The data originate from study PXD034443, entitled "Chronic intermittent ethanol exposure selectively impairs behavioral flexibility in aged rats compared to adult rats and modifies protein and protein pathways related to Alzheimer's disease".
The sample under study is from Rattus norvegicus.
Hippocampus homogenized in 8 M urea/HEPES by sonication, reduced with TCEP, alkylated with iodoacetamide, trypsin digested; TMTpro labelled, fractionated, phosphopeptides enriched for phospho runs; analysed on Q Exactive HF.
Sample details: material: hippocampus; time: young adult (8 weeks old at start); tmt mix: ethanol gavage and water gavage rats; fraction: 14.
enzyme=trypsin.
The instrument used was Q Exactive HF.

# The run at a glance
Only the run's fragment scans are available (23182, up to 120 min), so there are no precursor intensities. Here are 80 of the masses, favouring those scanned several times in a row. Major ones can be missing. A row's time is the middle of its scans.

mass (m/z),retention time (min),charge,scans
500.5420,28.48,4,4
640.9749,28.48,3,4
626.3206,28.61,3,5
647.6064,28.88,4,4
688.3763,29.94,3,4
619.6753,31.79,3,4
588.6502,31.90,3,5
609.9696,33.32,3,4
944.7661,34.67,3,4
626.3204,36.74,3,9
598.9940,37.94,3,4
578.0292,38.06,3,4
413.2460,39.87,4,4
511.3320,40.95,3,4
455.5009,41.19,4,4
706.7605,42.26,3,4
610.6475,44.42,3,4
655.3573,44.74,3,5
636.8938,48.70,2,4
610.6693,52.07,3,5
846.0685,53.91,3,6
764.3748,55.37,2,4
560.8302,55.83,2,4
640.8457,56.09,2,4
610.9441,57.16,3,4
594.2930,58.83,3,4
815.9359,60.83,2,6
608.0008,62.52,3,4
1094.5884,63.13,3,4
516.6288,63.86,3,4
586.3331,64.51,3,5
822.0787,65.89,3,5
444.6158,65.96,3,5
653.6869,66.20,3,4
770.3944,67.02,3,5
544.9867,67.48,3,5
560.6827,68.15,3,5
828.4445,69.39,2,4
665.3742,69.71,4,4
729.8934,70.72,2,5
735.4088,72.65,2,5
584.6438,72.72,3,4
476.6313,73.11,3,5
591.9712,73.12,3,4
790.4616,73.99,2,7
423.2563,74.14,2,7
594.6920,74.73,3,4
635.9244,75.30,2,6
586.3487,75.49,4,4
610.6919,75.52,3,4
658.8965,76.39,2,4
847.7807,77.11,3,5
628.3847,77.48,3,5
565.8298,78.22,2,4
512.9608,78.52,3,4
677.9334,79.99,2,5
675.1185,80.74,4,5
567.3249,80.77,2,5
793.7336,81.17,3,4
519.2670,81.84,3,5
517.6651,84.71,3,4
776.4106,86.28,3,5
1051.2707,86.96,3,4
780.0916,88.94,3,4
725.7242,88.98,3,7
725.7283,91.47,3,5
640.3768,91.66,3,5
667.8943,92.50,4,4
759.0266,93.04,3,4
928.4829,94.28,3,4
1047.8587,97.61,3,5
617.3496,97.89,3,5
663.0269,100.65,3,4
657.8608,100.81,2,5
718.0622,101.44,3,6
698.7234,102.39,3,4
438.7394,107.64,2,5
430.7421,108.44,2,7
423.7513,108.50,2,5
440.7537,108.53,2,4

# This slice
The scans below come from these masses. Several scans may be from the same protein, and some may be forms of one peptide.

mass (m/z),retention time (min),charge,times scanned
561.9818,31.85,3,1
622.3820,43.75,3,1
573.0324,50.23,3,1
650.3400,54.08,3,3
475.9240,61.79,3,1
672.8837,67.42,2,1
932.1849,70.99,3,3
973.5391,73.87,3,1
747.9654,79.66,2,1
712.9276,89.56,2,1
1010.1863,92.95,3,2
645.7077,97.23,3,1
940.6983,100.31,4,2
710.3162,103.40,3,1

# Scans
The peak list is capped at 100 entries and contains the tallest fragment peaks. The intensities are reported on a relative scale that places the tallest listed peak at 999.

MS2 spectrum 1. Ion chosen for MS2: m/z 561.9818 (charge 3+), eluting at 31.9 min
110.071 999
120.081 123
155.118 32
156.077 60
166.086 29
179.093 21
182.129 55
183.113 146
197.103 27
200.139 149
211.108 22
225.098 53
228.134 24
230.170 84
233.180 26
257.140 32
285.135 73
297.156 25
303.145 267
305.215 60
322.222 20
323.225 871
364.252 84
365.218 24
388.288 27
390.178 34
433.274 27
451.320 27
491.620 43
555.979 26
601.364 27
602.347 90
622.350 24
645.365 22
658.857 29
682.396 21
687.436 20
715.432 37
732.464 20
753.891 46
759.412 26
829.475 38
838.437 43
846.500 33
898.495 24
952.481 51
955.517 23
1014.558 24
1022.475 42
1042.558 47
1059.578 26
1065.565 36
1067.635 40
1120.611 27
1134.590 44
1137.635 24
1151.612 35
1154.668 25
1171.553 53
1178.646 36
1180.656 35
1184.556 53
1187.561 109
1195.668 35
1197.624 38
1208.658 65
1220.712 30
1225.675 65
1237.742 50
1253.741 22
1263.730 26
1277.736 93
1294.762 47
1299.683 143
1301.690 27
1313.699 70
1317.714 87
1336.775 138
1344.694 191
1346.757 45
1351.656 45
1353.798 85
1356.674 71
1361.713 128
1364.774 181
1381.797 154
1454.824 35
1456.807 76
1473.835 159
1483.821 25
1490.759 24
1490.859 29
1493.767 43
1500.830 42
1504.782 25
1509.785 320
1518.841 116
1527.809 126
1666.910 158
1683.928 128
Peak assignments: none
Assignment: no confident match

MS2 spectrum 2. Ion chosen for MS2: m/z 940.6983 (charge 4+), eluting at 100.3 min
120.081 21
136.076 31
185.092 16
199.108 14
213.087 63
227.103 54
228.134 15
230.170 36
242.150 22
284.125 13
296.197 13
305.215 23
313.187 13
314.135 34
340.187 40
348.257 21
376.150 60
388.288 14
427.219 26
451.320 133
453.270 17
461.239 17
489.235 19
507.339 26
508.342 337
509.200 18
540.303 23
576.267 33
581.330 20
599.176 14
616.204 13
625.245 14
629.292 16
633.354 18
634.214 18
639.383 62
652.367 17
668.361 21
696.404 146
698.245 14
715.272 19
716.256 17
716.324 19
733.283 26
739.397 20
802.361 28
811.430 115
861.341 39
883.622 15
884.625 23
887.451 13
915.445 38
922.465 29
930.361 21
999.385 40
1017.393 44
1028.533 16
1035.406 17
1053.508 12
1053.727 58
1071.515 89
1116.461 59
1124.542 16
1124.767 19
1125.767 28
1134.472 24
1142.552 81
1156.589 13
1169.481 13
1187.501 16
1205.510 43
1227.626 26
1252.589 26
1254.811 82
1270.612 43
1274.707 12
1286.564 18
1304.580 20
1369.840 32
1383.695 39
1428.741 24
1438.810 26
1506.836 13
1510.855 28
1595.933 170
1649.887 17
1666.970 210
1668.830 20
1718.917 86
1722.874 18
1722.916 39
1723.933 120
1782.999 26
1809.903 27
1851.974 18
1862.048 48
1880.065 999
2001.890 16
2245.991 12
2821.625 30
Peak assignments: 451.320 [y1], 508.342 [y2], 639.383 [y3], 696.404 [y4], 811.430 [y5], 1071.515 [y7], 1142.552 [y8], 1270.612 [y9], 1383.695 [y10], 1722.874 [y13], 1809.903 [y14], 634.214 [b6], 733.283 [b7], 861.341 [b8], 1035.406 [b10], 1134.472 [b11], 1205.510 [b12], 1304.580 [b13], 922.465 [y6-H2O], 1053.508 [y7-H2O], 1124.542 [y8-H2O], 1252.589 [y9-H2O], 616.204 [b6-H2O], 715.272 [b7-H2O], 716.256 [b7-NH3], 930.361 [b9-H2O], 1017.393 [b10-H2O], 1116.461 [b11-H2O], 1187.501 [b12-H2O], 1286.564 [b13-H2O], 2245.991 [b22-H2O], 228.134 [int AVG], 313.187 [int LQA], 314.135 [int TPD], 340.187 [int PEI], 376.150 [int PDY], 427.219 [int ISPE], 453.270 [int PEIL], 461.239 [int YISP], 489.235 [int PDYI], 576.267 [int PDYIS], 581.330 [int PEILQ], 652.367 [int PEILQA], 136.076 [imm. Y], 305.215 [intact tag]
Assignment: MNDDGTVQSSVAVGTPDYISPEILQAMEDGMGK(+304.21)
Confidence: 99%

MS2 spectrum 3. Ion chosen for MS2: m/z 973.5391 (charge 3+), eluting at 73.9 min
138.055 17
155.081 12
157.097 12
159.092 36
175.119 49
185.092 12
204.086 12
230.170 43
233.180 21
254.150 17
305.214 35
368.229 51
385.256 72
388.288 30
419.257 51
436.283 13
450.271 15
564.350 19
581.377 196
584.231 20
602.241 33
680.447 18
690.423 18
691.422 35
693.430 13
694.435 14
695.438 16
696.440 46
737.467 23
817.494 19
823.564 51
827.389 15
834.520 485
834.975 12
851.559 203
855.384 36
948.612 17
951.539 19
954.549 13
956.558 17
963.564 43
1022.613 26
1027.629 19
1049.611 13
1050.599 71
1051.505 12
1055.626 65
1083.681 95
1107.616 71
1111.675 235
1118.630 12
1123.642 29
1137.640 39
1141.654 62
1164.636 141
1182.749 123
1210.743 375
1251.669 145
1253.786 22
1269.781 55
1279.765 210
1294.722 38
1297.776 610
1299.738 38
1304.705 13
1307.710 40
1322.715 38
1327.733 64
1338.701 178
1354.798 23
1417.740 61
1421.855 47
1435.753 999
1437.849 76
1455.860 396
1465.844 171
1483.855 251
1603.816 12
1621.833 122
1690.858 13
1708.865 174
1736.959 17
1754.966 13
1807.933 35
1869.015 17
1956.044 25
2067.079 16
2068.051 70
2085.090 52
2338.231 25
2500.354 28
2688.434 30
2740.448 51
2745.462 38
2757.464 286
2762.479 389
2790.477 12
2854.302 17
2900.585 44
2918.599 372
Peak assignments: 175.119 [y1], 385.256 [y3], 581.377 [y5], 680.447 [y6], 737.467 [y7], 834.520 [y8], 963.564 [y9], 1050.599 [y10], 1107.616 [y11], 1164.636 [y12], 1251.669 [y13], 1338.701 [y14], 1435.753 [y15], 1621.833 [y16], 1708.865 [y17], 1807.933 [y18], 2068.051 [y20], 2500.354 [y21], 419.257 [b1], 851.559 [b2], 948.612 [b3], 1111.675 [b4], 1210.743 [b5], 1297.776 [b6], 1483.855 [b7], 1754.966 [b10], 1869.015 [b12], 1956.044 [b13], 2085.090 [b14], 2338.231 [b17], 368.229 [y3-NH3], 564.350 [y5-NH3], 817.494 [y8-NH3], 1417.740 [y15-H2O], 1603.816 [y16-H2O], 1690.858 [y17-H2O], 1279.765 [b6-H2O], 1465.844 [b7-H2O], 1736.959 [b10-H2O], 2067.079 [b14-H2O], 823.564 [a2], 1083.681 [a4], 1182.749 [a5], 1269.781 [a6], 1455.860 [a7], 2918.599 [p], 155.081 [int PG], 157.097 [int GV], 185.092 [int PS], 254.150 [int PGV], 450.271 [int PGVPV], 693.430 [int K(+304.21)PY], 159.092 [imm. W], 305.214 [intact tag]
Assignment: (+304.21)-NK(+304.21)PYVSWPSSGGSEPGVPVPLR
Confidence: 99%

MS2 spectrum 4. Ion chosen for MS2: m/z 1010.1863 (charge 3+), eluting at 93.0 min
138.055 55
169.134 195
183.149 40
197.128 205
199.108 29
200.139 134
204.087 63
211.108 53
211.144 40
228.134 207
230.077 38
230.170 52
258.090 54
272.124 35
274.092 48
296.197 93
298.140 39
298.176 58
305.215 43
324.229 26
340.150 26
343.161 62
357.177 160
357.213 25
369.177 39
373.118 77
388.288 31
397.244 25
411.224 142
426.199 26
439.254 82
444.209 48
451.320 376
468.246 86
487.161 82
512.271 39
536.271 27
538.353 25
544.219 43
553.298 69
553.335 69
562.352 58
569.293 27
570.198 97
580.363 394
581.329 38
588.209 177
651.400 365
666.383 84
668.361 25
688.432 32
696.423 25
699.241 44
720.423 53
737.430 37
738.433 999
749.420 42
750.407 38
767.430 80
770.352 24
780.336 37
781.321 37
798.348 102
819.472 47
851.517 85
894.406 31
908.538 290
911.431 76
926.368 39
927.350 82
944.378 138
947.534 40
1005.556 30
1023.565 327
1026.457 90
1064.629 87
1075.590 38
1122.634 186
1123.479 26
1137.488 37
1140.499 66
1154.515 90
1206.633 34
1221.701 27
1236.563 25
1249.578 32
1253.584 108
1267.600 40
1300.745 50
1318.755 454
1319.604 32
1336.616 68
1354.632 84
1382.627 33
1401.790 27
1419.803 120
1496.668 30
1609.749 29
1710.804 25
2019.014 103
Peak assignments: 451.320 [y1], 580.363 [y2], 651.400 [y3], 738.433 [y4], 851.517 [y5], 908.538 [y6], 1023.565 [y7], 1122.634 [y8], 1221.701 [y9], 1318.755 [y10], 1419.803 [y11], 228.134 [b2], 357.177 [b3], 944.378 [b8], 1154.515 [b10], 1267.600 [b11], 1382.627 [b12], 1496.668 [b13], 1609.749 [b14], 1710.804 [b15], 562.352 [y2-H2O], 720.423 [y4-H2O], 1005.556 [y7-H2O], 1300.745 [y10-H2O], 1401.790 [y11-H2O], 211.108 [b2-NH3], 340.150 [b3-NH3], 926.368 [b8-H2O], 927.350 [b8-NH3], 1137.488 [b10-NH3], 1249.578 [b11-H2O], 200.139 [a2], 1354.632 [a12], 169.134 [int PV-CO], 183.149 [int PI-CO], 197.128 [int PV], 199.108 [int TP], 211.144 [int PI], 230.077 [int DN], 258.090 [int PC(+57.02)], 272.124 [int VDG], 296.197 [int PVV], 298.176 [int TPV], 324.229 [int PII], 343.161 [int IDN], 373.118 [int PC(+57.02)D], 397.244 [int TPVV], 411.224 [int PVVD], 439.254 [int PIID], 444.209 [int DNIT], 468.246 [int PVVDG], 487.161 [int PC(+57.02)DN], 553.298 [int PIIDN], 581.329 [int PVVDGI], 588.209 [int PC(+57.02)DNT], 666.383 [int PIIDNI], 305.215 [intact tag]
Assignment: NLEPC(+57.02)DNTPIIDNITPVVDGISAEK(+304.21)
Confidence: 99%

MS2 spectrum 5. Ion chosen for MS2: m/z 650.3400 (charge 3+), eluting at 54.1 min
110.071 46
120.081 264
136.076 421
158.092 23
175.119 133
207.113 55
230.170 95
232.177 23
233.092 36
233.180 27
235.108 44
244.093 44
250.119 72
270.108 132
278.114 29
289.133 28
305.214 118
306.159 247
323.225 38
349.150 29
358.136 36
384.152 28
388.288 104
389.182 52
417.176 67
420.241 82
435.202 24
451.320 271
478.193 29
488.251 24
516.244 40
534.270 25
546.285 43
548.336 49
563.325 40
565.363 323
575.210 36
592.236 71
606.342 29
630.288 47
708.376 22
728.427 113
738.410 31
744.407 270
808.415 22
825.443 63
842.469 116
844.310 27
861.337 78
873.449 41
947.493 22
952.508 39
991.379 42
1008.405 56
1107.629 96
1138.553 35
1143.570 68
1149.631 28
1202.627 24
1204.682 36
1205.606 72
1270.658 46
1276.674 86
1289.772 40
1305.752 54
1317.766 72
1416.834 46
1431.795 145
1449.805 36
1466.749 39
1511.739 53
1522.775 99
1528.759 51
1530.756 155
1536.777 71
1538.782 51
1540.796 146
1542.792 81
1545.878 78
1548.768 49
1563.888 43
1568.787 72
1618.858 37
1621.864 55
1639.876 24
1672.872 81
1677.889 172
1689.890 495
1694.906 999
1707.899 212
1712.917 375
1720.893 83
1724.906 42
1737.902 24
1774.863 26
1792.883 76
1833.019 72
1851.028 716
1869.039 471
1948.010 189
Peak assignments: 175.119 [y1], 306.159 [y2], 435.202 [y3], 534.270 [y4], 744.407 [y6], 873.449 [y7], 1305.752 [y8], 420.241 [b1], 1205.606 [b5], 708.376 [b7++], 158.092 [y1-NH3], 289.133 [y2-NH3], 1431.795 [y10-H3PO4], 546.285 [b3-H3PO4], 1107.629 [b5-H3PO4], 1204.682 [b6-H3PO4], 1317.766 [b7-H3PO4], 1416.834 [b8-H3PO4], 1545.878 [b9-H3PO4], 305.214 [intact tag]
Assignment: (+304.21)-DGS(+79.97)K(+304.21)EPIVEMR
Confidence: 98%

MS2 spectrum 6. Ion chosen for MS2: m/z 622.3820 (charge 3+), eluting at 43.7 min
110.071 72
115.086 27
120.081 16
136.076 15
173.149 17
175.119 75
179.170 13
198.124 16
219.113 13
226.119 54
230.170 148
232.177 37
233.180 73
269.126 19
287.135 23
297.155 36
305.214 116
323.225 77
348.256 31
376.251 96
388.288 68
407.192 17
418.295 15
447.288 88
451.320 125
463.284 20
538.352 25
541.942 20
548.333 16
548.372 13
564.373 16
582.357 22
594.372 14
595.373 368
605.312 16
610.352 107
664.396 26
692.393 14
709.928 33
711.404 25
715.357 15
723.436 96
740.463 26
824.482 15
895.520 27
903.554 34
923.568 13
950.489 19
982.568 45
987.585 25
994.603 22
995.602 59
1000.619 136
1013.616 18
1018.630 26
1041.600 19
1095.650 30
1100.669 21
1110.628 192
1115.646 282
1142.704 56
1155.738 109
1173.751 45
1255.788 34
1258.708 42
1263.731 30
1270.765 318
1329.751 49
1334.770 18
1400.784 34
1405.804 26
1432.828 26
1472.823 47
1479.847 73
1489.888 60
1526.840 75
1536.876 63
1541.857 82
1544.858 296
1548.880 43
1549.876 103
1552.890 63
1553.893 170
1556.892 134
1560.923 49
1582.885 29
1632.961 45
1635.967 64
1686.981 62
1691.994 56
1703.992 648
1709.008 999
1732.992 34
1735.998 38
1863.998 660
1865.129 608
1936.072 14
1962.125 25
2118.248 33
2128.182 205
Peak assignments: 451.320 [y1], 538.352 [y2], 595.373 [y3], 1142.704 [y5], 1255.788 [y6], 709.928 [y7++], 1489.888 [y8], 376.251 [b1], 447.288 [b2], 610.352 [b3], 723.436 [b4], 1155.738 [b5], 1270.765 [b6], 664.396 [b7++], 692.393 [y4-H2O], 348.256 [a1], 582.357 [a3], 1865.129 [p], 136.076 [imm. Y], 305.214 [intact tag]
Assignment: (+304.21)-AAYLK(+304.21)DGSK(+304.21)
Confidence: 99%

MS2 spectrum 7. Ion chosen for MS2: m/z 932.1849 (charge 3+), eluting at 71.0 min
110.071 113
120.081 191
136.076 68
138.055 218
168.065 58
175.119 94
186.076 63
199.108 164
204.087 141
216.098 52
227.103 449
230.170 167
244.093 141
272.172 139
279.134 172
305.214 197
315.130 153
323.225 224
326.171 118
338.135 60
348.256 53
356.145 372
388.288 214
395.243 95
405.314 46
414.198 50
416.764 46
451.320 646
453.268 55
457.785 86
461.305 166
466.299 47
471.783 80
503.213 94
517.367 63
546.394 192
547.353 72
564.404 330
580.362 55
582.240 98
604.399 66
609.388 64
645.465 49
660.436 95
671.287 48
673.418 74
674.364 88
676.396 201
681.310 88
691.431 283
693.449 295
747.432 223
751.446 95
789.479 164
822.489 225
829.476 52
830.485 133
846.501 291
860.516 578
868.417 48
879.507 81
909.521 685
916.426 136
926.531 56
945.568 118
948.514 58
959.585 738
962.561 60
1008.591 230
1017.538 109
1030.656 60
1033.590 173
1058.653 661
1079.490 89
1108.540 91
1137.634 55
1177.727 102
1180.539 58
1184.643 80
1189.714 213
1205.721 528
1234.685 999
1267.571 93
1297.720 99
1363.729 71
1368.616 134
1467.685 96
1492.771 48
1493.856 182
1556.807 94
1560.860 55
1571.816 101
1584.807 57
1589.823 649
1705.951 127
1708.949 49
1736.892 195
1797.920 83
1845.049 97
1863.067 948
Peak assignments: 451.320 [y1], 564.404 [y2], 693.449 [y3], 822.489 [y4], 909.521 [y5], 1008.591 [y6], 1137.634 [y7], 1234.685 [y8], 1363.729 [y9], 1492.771 [y10], 1589.823 [y11], 1736.892 [y12], 546.394 [b2], 660.436 [b3], 789.479 [b4], 395.243 [b4++], 860.516 [b5], 959.585 [b6], 1058.653 [b7], 1205.721 [b8], 1560.860 [b11], 1571.816 [y11-H2O], 471.783 [b6-NH3++], 1030.656 [a7], 1177.727 [a8], 199.108 [int PE-CO], 216.098 [int NE-CO], 227.103 [int PE], 244.093 [int NE], 315.130 [int NEA], 326.171 [int PEV], 338.135 [int PEE-H2O], 356.145 [int PEE], 414.198 [int NEAV], 503.213 [int FPEE], 547.353 [int K(+304.21)N], 582.240 [int PEEPE], 671.287 [int PEVSEE], 676.396 [int K(+304.21)NE], 681.310 [int PEEPEV], 747.432 [int K(+304.21)NEA], 120.081 [imm. F], 305.214 [intact tag]
Assignment: IK(+304.21)NEAVVFPEEPEVSEELK(+304.21)
Confidence: 99%

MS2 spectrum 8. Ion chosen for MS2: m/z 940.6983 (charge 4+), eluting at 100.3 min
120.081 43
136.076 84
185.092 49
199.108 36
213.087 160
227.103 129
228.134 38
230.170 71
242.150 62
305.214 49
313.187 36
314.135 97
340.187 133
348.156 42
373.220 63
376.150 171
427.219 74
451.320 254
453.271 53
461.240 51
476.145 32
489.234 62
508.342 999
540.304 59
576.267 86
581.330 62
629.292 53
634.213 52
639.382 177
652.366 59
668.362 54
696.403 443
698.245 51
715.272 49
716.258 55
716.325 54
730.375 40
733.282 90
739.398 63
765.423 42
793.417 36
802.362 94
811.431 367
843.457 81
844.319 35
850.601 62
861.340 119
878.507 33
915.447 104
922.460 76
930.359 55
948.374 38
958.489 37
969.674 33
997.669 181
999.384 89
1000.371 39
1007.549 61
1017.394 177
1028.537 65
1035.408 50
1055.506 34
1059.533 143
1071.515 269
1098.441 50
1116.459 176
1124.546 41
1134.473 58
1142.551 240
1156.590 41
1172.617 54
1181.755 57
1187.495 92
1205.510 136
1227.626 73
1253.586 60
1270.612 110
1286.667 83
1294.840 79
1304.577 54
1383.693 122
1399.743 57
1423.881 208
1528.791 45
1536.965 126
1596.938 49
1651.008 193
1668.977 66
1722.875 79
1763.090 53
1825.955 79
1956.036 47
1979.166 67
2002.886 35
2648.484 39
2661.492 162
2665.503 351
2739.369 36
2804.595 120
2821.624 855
Same precursor as scan 2 and at about the same time. The peaks in common include that scan's y3, y4, y5, y7, y8, y9, y10 and y13.
Peak assignments: 451.320 [y1], 508.342 [y2], 639.382 [y3], 696.403 [y4], 811.431 [y5], 1071.515 [y7], 1142.551 [y8], 1270.612 [y9], 1383.693 [y10], 1722.875 [y13], 476.145 [b4], 634.213 [b6], 733.282 [b7], 861.340 [b8], 948.374 [b9], 1035.408 [b10], 1134.473 [b11], 1205.510 [b12], 1304.577 [b13], 793.417 [y5-H2O], 922.460 [y6-H2O], 1124.546 [y8-H2O], 1253.586 [y9-NH3], 715.272 [b7-H2O], 716.258 [b7-NH3], 844.319 [b8-NH3], 930.359 [b9-H2O], 1017.394 [b10-H2O], 1116.459 [b11-H2O], 1187.495 [b12-H2O], 185.092 [int SP], 199.108 [int TP], 213.087 [int PD], 227.103 [int PE], 228.134 [int VQ], 242.150 [int LQ], 313.187 [int LQA], 314.135 [int TPD], 340.187 [int PEI], 376.150 [int PDY], 427.219 [int ISPE], 453.271 [int PEIL], 461.240 [int YISP], 489.234 [int PDYI], 576.267 [int PDYIS], 581.330 [int PEILQ], 652.366 [int PEILQA], 136.076 [imm. Y], 305.214 [intact tag]
Assignment: MNDDGTVQSSVAVGTPDYISPEILQAMEDGMGK(+304.21)
Confidence: 99%

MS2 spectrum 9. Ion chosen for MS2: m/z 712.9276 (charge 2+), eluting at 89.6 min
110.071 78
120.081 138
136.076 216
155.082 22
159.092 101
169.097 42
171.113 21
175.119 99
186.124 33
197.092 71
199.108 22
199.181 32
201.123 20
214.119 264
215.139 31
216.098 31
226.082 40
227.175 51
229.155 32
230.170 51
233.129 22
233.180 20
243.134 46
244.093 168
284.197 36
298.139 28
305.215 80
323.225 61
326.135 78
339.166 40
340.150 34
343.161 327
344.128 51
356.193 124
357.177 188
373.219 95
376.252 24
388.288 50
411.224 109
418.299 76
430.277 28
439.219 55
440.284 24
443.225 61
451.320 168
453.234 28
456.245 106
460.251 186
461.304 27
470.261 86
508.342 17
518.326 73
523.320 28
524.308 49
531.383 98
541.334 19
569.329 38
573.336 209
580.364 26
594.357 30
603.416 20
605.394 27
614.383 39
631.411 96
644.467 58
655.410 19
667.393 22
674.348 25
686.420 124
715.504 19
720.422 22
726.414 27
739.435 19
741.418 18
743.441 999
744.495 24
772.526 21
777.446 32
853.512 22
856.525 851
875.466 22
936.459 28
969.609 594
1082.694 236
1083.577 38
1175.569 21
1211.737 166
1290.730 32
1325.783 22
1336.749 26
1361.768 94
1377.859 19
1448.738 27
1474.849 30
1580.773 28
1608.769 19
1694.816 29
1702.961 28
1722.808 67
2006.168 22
Peak assignments: 175.119 [y1], 373.219 [y3], 460.251 [y4], 573.336 [y5], 686.420 [y6], 743.441 [y7], 856.525 [y8], 969.609 [y9], 1082.694 [y10], 1211.737 [y11], 1325.783 [y12], 214.119 [b2], 343.161 [b3], 456.245 [b4], 569.329 [b5], 739.435 [b7], 356.193 [y3-NH3], 443.225 [y4-NH3], 726.414 [y7-NH3], 197.092 [b2-NH3], 326.135 [b3-NH3], 439.219 [b4-NH3], 186.124 [a2], 541.334 [a5], 171.113 [int LG], 199.108 [int PT], 199.181 [int LL-CO], 201.123 [int LS], 215.139 [int EL-CO], 216.098 [int NE-CO], 226.082 [int NE-H2O], 227.175 [int LL], 243.134 [int EL], 244.093 [int NE], 284.197 [int LLG], 339.166 [int NEL-H2O], 357.177 [int NEL], 470.261 [int NELL]
Assignment: VNELLLGILSPTR
Confidence: 99%

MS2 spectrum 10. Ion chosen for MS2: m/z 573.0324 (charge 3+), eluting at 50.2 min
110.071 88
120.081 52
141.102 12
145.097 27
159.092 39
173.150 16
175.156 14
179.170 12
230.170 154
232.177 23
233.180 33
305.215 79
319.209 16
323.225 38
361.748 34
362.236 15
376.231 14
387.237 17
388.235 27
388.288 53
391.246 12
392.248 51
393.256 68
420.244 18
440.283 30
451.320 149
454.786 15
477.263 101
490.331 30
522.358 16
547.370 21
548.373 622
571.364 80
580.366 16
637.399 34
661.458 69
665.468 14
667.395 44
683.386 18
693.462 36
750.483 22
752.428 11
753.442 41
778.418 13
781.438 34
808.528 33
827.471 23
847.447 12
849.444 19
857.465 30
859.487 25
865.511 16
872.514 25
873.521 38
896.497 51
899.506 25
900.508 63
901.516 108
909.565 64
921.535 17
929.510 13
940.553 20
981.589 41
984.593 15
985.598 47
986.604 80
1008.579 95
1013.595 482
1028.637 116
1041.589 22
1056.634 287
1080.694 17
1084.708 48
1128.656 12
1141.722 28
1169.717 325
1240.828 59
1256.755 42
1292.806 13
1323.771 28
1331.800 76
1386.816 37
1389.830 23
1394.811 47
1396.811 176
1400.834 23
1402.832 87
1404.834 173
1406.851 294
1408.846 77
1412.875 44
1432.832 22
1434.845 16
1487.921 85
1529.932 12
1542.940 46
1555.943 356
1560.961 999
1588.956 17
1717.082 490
Peak assignments: 451.320 [y1], 548.373 [y2], 661.458 [y3], 808.528 [y4], 1240.828 [y5], 362.236 [b1], 477.263 [b2], 909.565 [b3], 1056.634 [b4], 1169.717 [b5], 1028.637 [a4], 1141.722 [a5], 1717.082 [p], 693.462 [int K(+304.21)FI], 120.081 [imm. F], 305.215 [intact tag]
Assignment: (+304.21)-GDK(+304.21)FIPK(+304.21)
Confidence: 99%

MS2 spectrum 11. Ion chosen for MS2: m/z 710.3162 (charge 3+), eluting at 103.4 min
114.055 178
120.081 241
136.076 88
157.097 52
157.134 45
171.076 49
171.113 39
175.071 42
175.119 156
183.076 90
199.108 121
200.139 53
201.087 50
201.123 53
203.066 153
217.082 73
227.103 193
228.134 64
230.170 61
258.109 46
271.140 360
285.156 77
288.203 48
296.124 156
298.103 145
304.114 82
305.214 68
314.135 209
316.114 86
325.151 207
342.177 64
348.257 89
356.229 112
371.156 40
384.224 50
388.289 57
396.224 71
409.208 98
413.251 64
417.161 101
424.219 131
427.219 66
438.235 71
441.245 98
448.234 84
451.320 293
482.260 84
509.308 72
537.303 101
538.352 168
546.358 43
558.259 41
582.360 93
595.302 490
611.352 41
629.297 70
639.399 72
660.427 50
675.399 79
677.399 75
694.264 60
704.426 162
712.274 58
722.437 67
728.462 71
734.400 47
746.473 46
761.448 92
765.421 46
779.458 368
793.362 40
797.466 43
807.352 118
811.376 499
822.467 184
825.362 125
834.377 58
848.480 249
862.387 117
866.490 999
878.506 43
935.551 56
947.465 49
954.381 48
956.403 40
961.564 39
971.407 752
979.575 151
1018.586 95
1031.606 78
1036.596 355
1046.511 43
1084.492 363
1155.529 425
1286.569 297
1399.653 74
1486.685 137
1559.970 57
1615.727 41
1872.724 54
Peak assignments: 175.119 [y1], 288.203 [y2], 448.234 [y3], 595.302 [y4], 811.376 [y6], 971.407 [y7], 1084.492 [y8], 1155.529 [y9], 1286.569 [y10], 1399.653 [y11], 1486.685 [y12], 1615.727 [y13], 114.055 [b1], 201.087 [b2], 316.114 [b3], 417.161 [b4], 793.362 [y6-H2O], 954.381 [y7-NH3], 183.076 [b2-H2O], 298.103 [b3-H2O], 712.274 [b7-H2O], 825.362 [b8-H2O], 956.403 [b9-H2O], 296.124 [int DTP-H2O], 304.114 [int SDT], 314.135 [int DTP], 427.219 [int PESL], 558.259 [int PESLM], 629.297 [int PESLMA], 120.081 [imm. F]
Assignment: (+42.01)-ASDTPESLMALC(+57.02)TDFC(+57.02)LR
Confidence: 99%

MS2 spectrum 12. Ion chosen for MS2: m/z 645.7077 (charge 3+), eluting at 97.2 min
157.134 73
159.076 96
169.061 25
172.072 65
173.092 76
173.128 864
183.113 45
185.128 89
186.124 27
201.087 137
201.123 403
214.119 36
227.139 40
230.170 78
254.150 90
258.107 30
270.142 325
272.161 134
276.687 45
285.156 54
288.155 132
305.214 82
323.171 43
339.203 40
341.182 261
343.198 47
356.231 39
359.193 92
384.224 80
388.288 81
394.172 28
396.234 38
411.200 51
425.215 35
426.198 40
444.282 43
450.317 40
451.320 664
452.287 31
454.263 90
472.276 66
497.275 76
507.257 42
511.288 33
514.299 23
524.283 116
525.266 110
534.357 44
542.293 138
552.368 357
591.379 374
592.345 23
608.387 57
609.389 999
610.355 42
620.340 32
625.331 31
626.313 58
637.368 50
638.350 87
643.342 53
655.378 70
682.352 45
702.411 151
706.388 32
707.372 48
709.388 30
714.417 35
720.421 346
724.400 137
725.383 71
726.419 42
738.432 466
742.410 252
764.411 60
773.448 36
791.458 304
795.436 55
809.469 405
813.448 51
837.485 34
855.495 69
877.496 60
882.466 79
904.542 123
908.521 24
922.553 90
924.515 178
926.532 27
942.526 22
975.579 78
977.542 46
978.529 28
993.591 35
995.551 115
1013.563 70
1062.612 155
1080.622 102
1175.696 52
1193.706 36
Peak assignments: 451.320 [y1], 552.368 [y2], 276.687 [y2++], 609.389 [y3], 738.432 [y4], 809.469 [y5], 922.553 [y6], 993.591 [y7], 1080.622 [y8], 1193.706 [y9], 201.123 [b2], 288.155 [b3], 359.193 [b4], 472.276 [b5], 643.342 [b7], 742.410 [b8], 855.495 [b9], 942.526 [b10], 1013.563 [b11], 534.357 [y2-H2O], 591.379 [y3-H2O], 720.421 [y4-H2O], 791.458 [y5-H2O], 396.234 [y5-H2O++], 904.542 [y6-H2O], 975.579 [y7-H2O], 1062.612 [y8-H2O], 1175.696 [y9-H2O], 183.113 [b2-H2O], 270.142 [b3-H2O], 341.182 [b4-H2O], 454.263 [b5-H2O], 511.288 [b6-H2O], 625.331 [b7-H2O], 626.313 [b7-NH3], 724.400 [b8-H2O], 725.383 [b8-NH3], 837.485 [b9-H2O], 924.515 [b10-H2O], 995.551 [b11-H2O], 173.128 [a2], 444.282 [a5], 714.417 [a8], 157.134 [int AL-CO], 159.076 [int SA], 172.072 [int GN], 173.092 [int AE-CO], 185.128 [int AL], 186.124 [int NV-CO], 201.087 [int AE], 214.119 [int NV], 254.150 [int LSA-H2O], 258.107 [int AEG], 272.161 [int LSA], 285.156 [int LGN], 343.198 [int SALA], 384.224 [int LGNV], 305.214 [intact tag]
Assignment: SLSALGNVISALAEGTK(+304.21)
Confidence: 99%

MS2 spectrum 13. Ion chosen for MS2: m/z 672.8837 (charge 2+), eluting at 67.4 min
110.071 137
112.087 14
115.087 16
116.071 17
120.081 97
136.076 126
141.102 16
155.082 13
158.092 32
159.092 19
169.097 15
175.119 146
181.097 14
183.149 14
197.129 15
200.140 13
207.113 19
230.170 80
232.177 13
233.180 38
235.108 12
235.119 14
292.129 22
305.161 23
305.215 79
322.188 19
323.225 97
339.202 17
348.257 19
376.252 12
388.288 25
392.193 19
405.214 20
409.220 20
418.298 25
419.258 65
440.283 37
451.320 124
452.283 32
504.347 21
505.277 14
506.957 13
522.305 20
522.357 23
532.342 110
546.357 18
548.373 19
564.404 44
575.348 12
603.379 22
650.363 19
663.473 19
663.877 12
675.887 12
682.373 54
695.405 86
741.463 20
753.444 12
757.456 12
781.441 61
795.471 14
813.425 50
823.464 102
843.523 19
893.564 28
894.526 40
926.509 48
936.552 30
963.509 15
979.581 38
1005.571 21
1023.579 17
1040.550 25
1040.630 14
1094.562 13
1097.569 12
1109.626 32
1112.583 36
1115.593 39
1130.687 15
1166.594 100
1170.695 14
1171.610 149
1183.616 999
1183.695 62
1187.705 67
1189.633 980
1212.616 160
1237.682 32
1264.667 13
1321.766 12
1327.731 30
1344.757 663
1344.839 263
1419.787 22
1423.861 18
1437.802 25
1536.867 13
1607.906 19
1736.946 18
Peak assignments: 175.119 [y1], 322.188 [y2], 409.220 [y3], 522.305 [y4], 650.363 [y5], 813.425 [y6], 926.509 [y7], 419.258 [b1], 532.342 [b2], 695.405 [b3], 823.464 [b4], 936.552 [b5], 1023.579 [b6], 158.092 [y1-NH3], 305.161 [y2-NH3], 392.193 [y3-NH3], 505.277 [y4-NH3], 1005.571 [b6-H2O], 504.347 [a2], 795.471 [a4], 663.877 [p-H2O++], 1344.757 [p], 112.087 [imm. R-NH3], 120.081 [imm. F], 136.076 [imm. Y], 305.215 [intact tag]
Assignment: (+304.21)-NIYQLSFR
Confidence: 99%

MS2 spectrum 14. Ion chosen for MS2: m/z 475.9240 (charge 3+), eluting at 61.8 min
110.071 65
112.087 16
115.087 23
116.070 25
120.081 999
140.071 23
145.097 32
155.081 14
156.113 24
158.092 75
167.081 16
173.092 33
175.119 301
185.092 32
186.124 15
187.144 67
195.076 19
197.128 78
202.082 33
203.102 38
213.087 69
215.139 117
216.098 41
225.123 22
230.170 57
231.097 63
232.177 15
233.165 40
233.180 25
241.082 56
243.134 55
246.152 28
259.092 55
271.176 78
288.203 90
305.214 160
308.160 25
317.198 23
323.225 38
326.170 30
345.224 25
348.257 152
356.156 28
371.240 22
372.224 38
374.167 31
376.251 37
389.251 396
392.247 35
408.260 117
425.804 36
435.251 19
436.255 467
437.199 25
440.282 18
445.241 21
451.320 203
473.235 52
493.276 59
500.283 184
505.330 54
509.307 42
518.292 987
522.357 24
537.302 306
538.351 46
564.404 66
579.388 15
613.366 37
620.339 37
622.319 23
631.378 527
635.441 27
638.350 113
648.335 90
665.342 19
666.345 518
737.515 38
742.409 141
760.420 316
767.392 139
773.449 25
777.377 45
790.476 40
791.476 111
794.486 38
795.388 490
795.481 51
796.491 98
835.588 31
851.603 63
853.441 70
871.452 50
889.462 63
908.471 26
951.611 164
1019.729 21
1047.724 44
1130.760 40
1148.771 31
Peak assignments: 175.119 [y1], 288.203 [y2], 389.251 [y3], 518.292 [y4], 631.378 [y5], 760.420 [y6], 889.462 [y7], 436.255 [b1], 537.302 [b2], 666.345 [b3], 795.388 [b4], 908.471 [b5], 158.092 [y1-NH3], 271.176 [y2-NH3], 371.240 [y3-H2O], 372.224 [y3-NH3], 186.124 [y3-H2O++], 500.283 [y4-H2O], 613.366 [y5-H2O], 742.409 [y6-H2O], 871.452 [y7-H2O], 648.335 [b3-H2O], 777.377 [b4-H2O], 408.260 [a1], 509.307 [a2], 638.350 [a3], 767.392 [a4], 187.144 [int TL-CO], 197.128 [int TL-H2O], 203.102 [int TE-CO], 213.087 [int TE-H2O], 215.139 [int TL], 225.123 [int EL-H2O], 231.097 [int TE], 241.082 [int EE-H2O], 243.134 [int EL], 259.092 [int EE], 112.087 [imm. R-NH3], 305.214 [intact tag]
Assignment: (+304.21)-MTEELETLR
Confidence: 99%

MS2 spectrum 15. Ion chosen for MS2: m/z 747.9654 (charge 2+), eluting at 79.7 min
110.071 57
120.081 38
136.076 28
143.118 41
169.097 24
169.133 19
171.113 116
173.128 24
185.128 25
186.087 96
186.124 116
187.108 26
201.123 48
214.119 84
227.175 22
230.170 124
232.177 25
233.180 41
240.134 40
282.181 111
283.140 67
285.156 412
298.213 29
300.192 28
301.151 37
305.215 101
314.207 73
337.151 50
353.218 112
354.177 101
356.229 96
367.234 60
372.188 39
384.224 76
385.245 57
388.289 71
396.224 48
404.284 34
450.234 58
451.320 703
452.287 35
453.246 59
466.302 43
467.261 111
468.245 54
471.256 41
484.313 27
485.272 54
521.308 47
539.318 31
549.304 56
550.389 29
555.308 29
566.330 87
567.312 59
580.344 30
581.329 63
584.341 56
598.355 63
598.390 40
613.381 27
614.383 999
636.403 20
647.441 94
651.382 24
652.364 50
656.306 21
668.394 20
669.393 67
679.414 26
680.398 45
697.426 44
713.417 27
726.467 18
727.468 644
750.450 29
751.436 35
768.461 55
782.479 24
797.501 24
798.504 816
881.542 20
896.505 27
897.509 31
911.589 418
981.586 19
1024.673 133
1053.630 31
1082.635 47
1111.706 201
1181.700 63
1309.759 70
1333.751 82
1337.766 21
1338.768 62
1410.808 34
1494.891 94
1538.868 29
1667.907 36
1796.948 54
Peak assignments: 451.320 [y1], 614.383 [y2], 727.468 [y3], 798.504 [y4], 911.589 [y5], 1024.673 [y6], 1111.706 [y7], 171.113 [b2], 285.156 [b3], 384.224 [b4], 471.256 [b5], 584.341 [b6], 697.426 [b7], 768.461 [b8], 881.542 [b9], 453.246 [b5-H2O], 566.330 [b6-H2O], 567.312 [b6-NH3], 679.414 [b7-H2O], 680.398 [b7-NH3], 750.450 [b8-H2O], 751.436 [b8-NH3], 143.118 [a2], 356.229 [a4], 169.097 [int VS-H2O], 173.128 [int SL-CO], 185.128 [int LA], 186.087 [int AN], 186.124 [int NV-CO], 187.108 [int VS], 201.123 [int SL], 214.119 [int NV], 227.175 [int LL], 282.181 [int VSL-H2O], 283.140 [int NVS-H2O], 298.213 [int LLA], 300.192 [int VSL], 301.151 [int NVS], 314.207 [int SLL], 372.188 [int ANVS], 385.245 [int SLLA], 136.076 [imm. Y], 305.215 [intact tag]
Assignment: VANVSLLALYK(+304.21)
Confidence: 99%

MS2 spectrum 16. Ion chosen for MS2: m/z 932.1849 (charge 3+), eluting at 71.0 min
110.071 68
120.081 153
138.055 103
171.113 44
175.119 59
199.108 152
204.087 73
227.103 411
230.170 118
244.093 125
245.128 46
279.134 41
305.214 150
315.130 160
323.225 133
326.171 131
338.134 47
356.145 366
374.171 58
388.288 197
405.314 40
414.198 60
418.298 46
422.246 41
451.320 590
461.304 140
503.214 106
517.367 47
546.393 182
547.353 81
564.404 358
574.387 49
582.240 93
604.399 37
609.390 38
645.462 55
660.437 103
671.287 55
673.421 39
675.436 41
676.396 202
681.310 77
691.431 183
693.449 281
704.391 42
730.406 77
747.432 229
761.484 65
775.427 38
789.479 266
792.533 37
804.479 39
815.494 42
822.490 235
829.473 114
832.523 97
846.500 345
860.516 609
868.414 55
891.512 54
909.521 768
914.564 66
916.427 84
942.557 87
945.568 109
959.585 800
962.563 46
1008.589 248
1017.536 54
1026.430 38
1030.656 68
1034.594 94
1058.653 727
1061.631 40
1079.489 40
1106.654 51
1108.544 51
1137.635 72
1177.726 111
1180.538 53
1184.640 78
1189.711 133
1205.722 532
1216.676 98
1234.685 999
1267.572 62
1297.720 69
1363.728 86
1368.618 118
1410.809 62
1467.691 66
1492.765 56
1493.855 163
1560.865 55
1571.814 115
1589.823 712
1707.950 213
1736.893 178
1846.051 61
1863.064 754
Same precursor as scan 7 and at about the same time. Recurring here: scan 7's y5, y6, y7, y8, y9, y10, y11 and y12.
Peak assignments: 451.320 [y1], 564.404 [y2], 693.449 [y3], 822.490 [y4], 909.521 [y5], 1008.589 [y6], 1137.635 [y7], 1234.685 [y8], 1363.728 [y9], 1492.765 [y10], 1589.823 [y11], 1736.893 [y12], 546.393 [b2], 660.437 [b3], 789.479 [b4], 860.516 [b5], 959.585 [b6], 1058.653 [b7], 1205.722 [b8], 1560.865 [b11], 675.436 [y3-H2O], 804.479 [y4-H2O], 891.512 [y5-H2O], 1216.676 [y8-H2O], 1571.814 [y11-H2O], 422.246 [b5-NH3++], 942.557 [b6-NH3], 761.484 [a4], 832.523 [a5], 1030.656 [a7], 1177.726 [a8], 171.113 [int AV], 199.108 [int PE-CO], 227.103 [int PE], 244.093 [int NE], 245.128 [int FP], 315.130 [int NEA], 326.171 [int PEV], 338.134 [int PEE-H2O], 356.145 [int PEE], 374.171 [int FPE], 414.198 [int NEAV], 503.214 [int FPEE], 547.353 [int K(+304.21)N], 582.240 [int PEEPE], 671.287 [int PEVSEE], 676.396 [int K(+304.21)NE], 681.310 [int PEEPEV], 747.432 [int K(+304.21)NEA], 120.081 [imm. F], 305.214 [intact tag]
Assignment: IK(+304.21)NEAVVFPEEPEVSEELK(+304.21)
Confidence: 99%

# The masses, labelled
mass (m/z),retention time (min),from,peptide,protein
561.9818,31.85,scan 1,unassigned,-
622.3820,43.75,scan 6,(+304.21)-AAYLK(+304.21)DGSK(+304.21),Ncam2
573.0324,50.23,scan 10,(+304.21)-GDK(+304.21)FIPK(+304.21),Kif5c
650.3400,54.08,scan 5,(+304.21)-DGS(+79.97)K(+304.21)EPIVEMR,Ncam2
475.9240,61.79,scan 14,(+304.21)-MTEELETLR,Cdc42bpb
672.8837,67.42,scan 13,(+304.21)-NIYQLSFR,Slc5a7
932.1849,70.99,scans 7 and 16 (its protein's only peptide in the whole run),IK(+304.21)NEAVVFPEEPEVSEELK(+304.21),Camkk1 (rests on one peptide)
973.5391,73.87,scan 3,(+304.21)-NK(+304.21)PYVSWPSSGGSEPGVPVPLR,Cdc42bpb
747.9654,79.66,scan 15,VANVSLLALYK(+304.21),Rps23
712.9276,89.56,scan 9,VNELLLGILSPTR,Zer1
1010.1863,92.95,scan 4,NLEPC(+57.02)DNTPIIDNITPVVDGISAEK(+304.21),Kif5c
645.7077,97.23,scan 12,SLSALGNVISALAEGTK(+304.21),Kif5c (or a close relative)
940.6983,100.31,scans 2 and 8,MNDDGTVQSSVAVGTPDYISPEILQAMEDGMGK(+304.21),Cdc42bpb
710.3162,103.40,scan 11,(+42.01)-ASDTPESLMALC(+57.02)TDFC(+57.02)LR,Zer1

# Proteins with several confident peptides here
- Scans 2, 3, 8 and 14: 3 peptides of Serine/threonine-protein kinase MRCK beta (Cdc42bpb, Q7TT49). These scans cover residues 225-257, 842-850 and 1637-1658 of its 1713 residues.
- Scans 4, 10 and 12: 3 peptides of Kinesin heavy chain isoform 5C (Kif5c, P56536). These scans cover residues 26-32, 258-274 and 389-413 of its 955 residues. 1 of the peptides could also come from a close relative.
- Scans 5 and 6: 2 peptides of Neural cell adhesion molecule 2 (Ncam2, Q6RKB3). These scans cover residues 758-773 of its 837 residues.
- Scans 9 and 11: 2 peptides of Zyg-11 related, cell cycle regulator (Zer1, A0ABK0LLN4). These scans cover residues 109-126 and 585-597 of its 873 residues.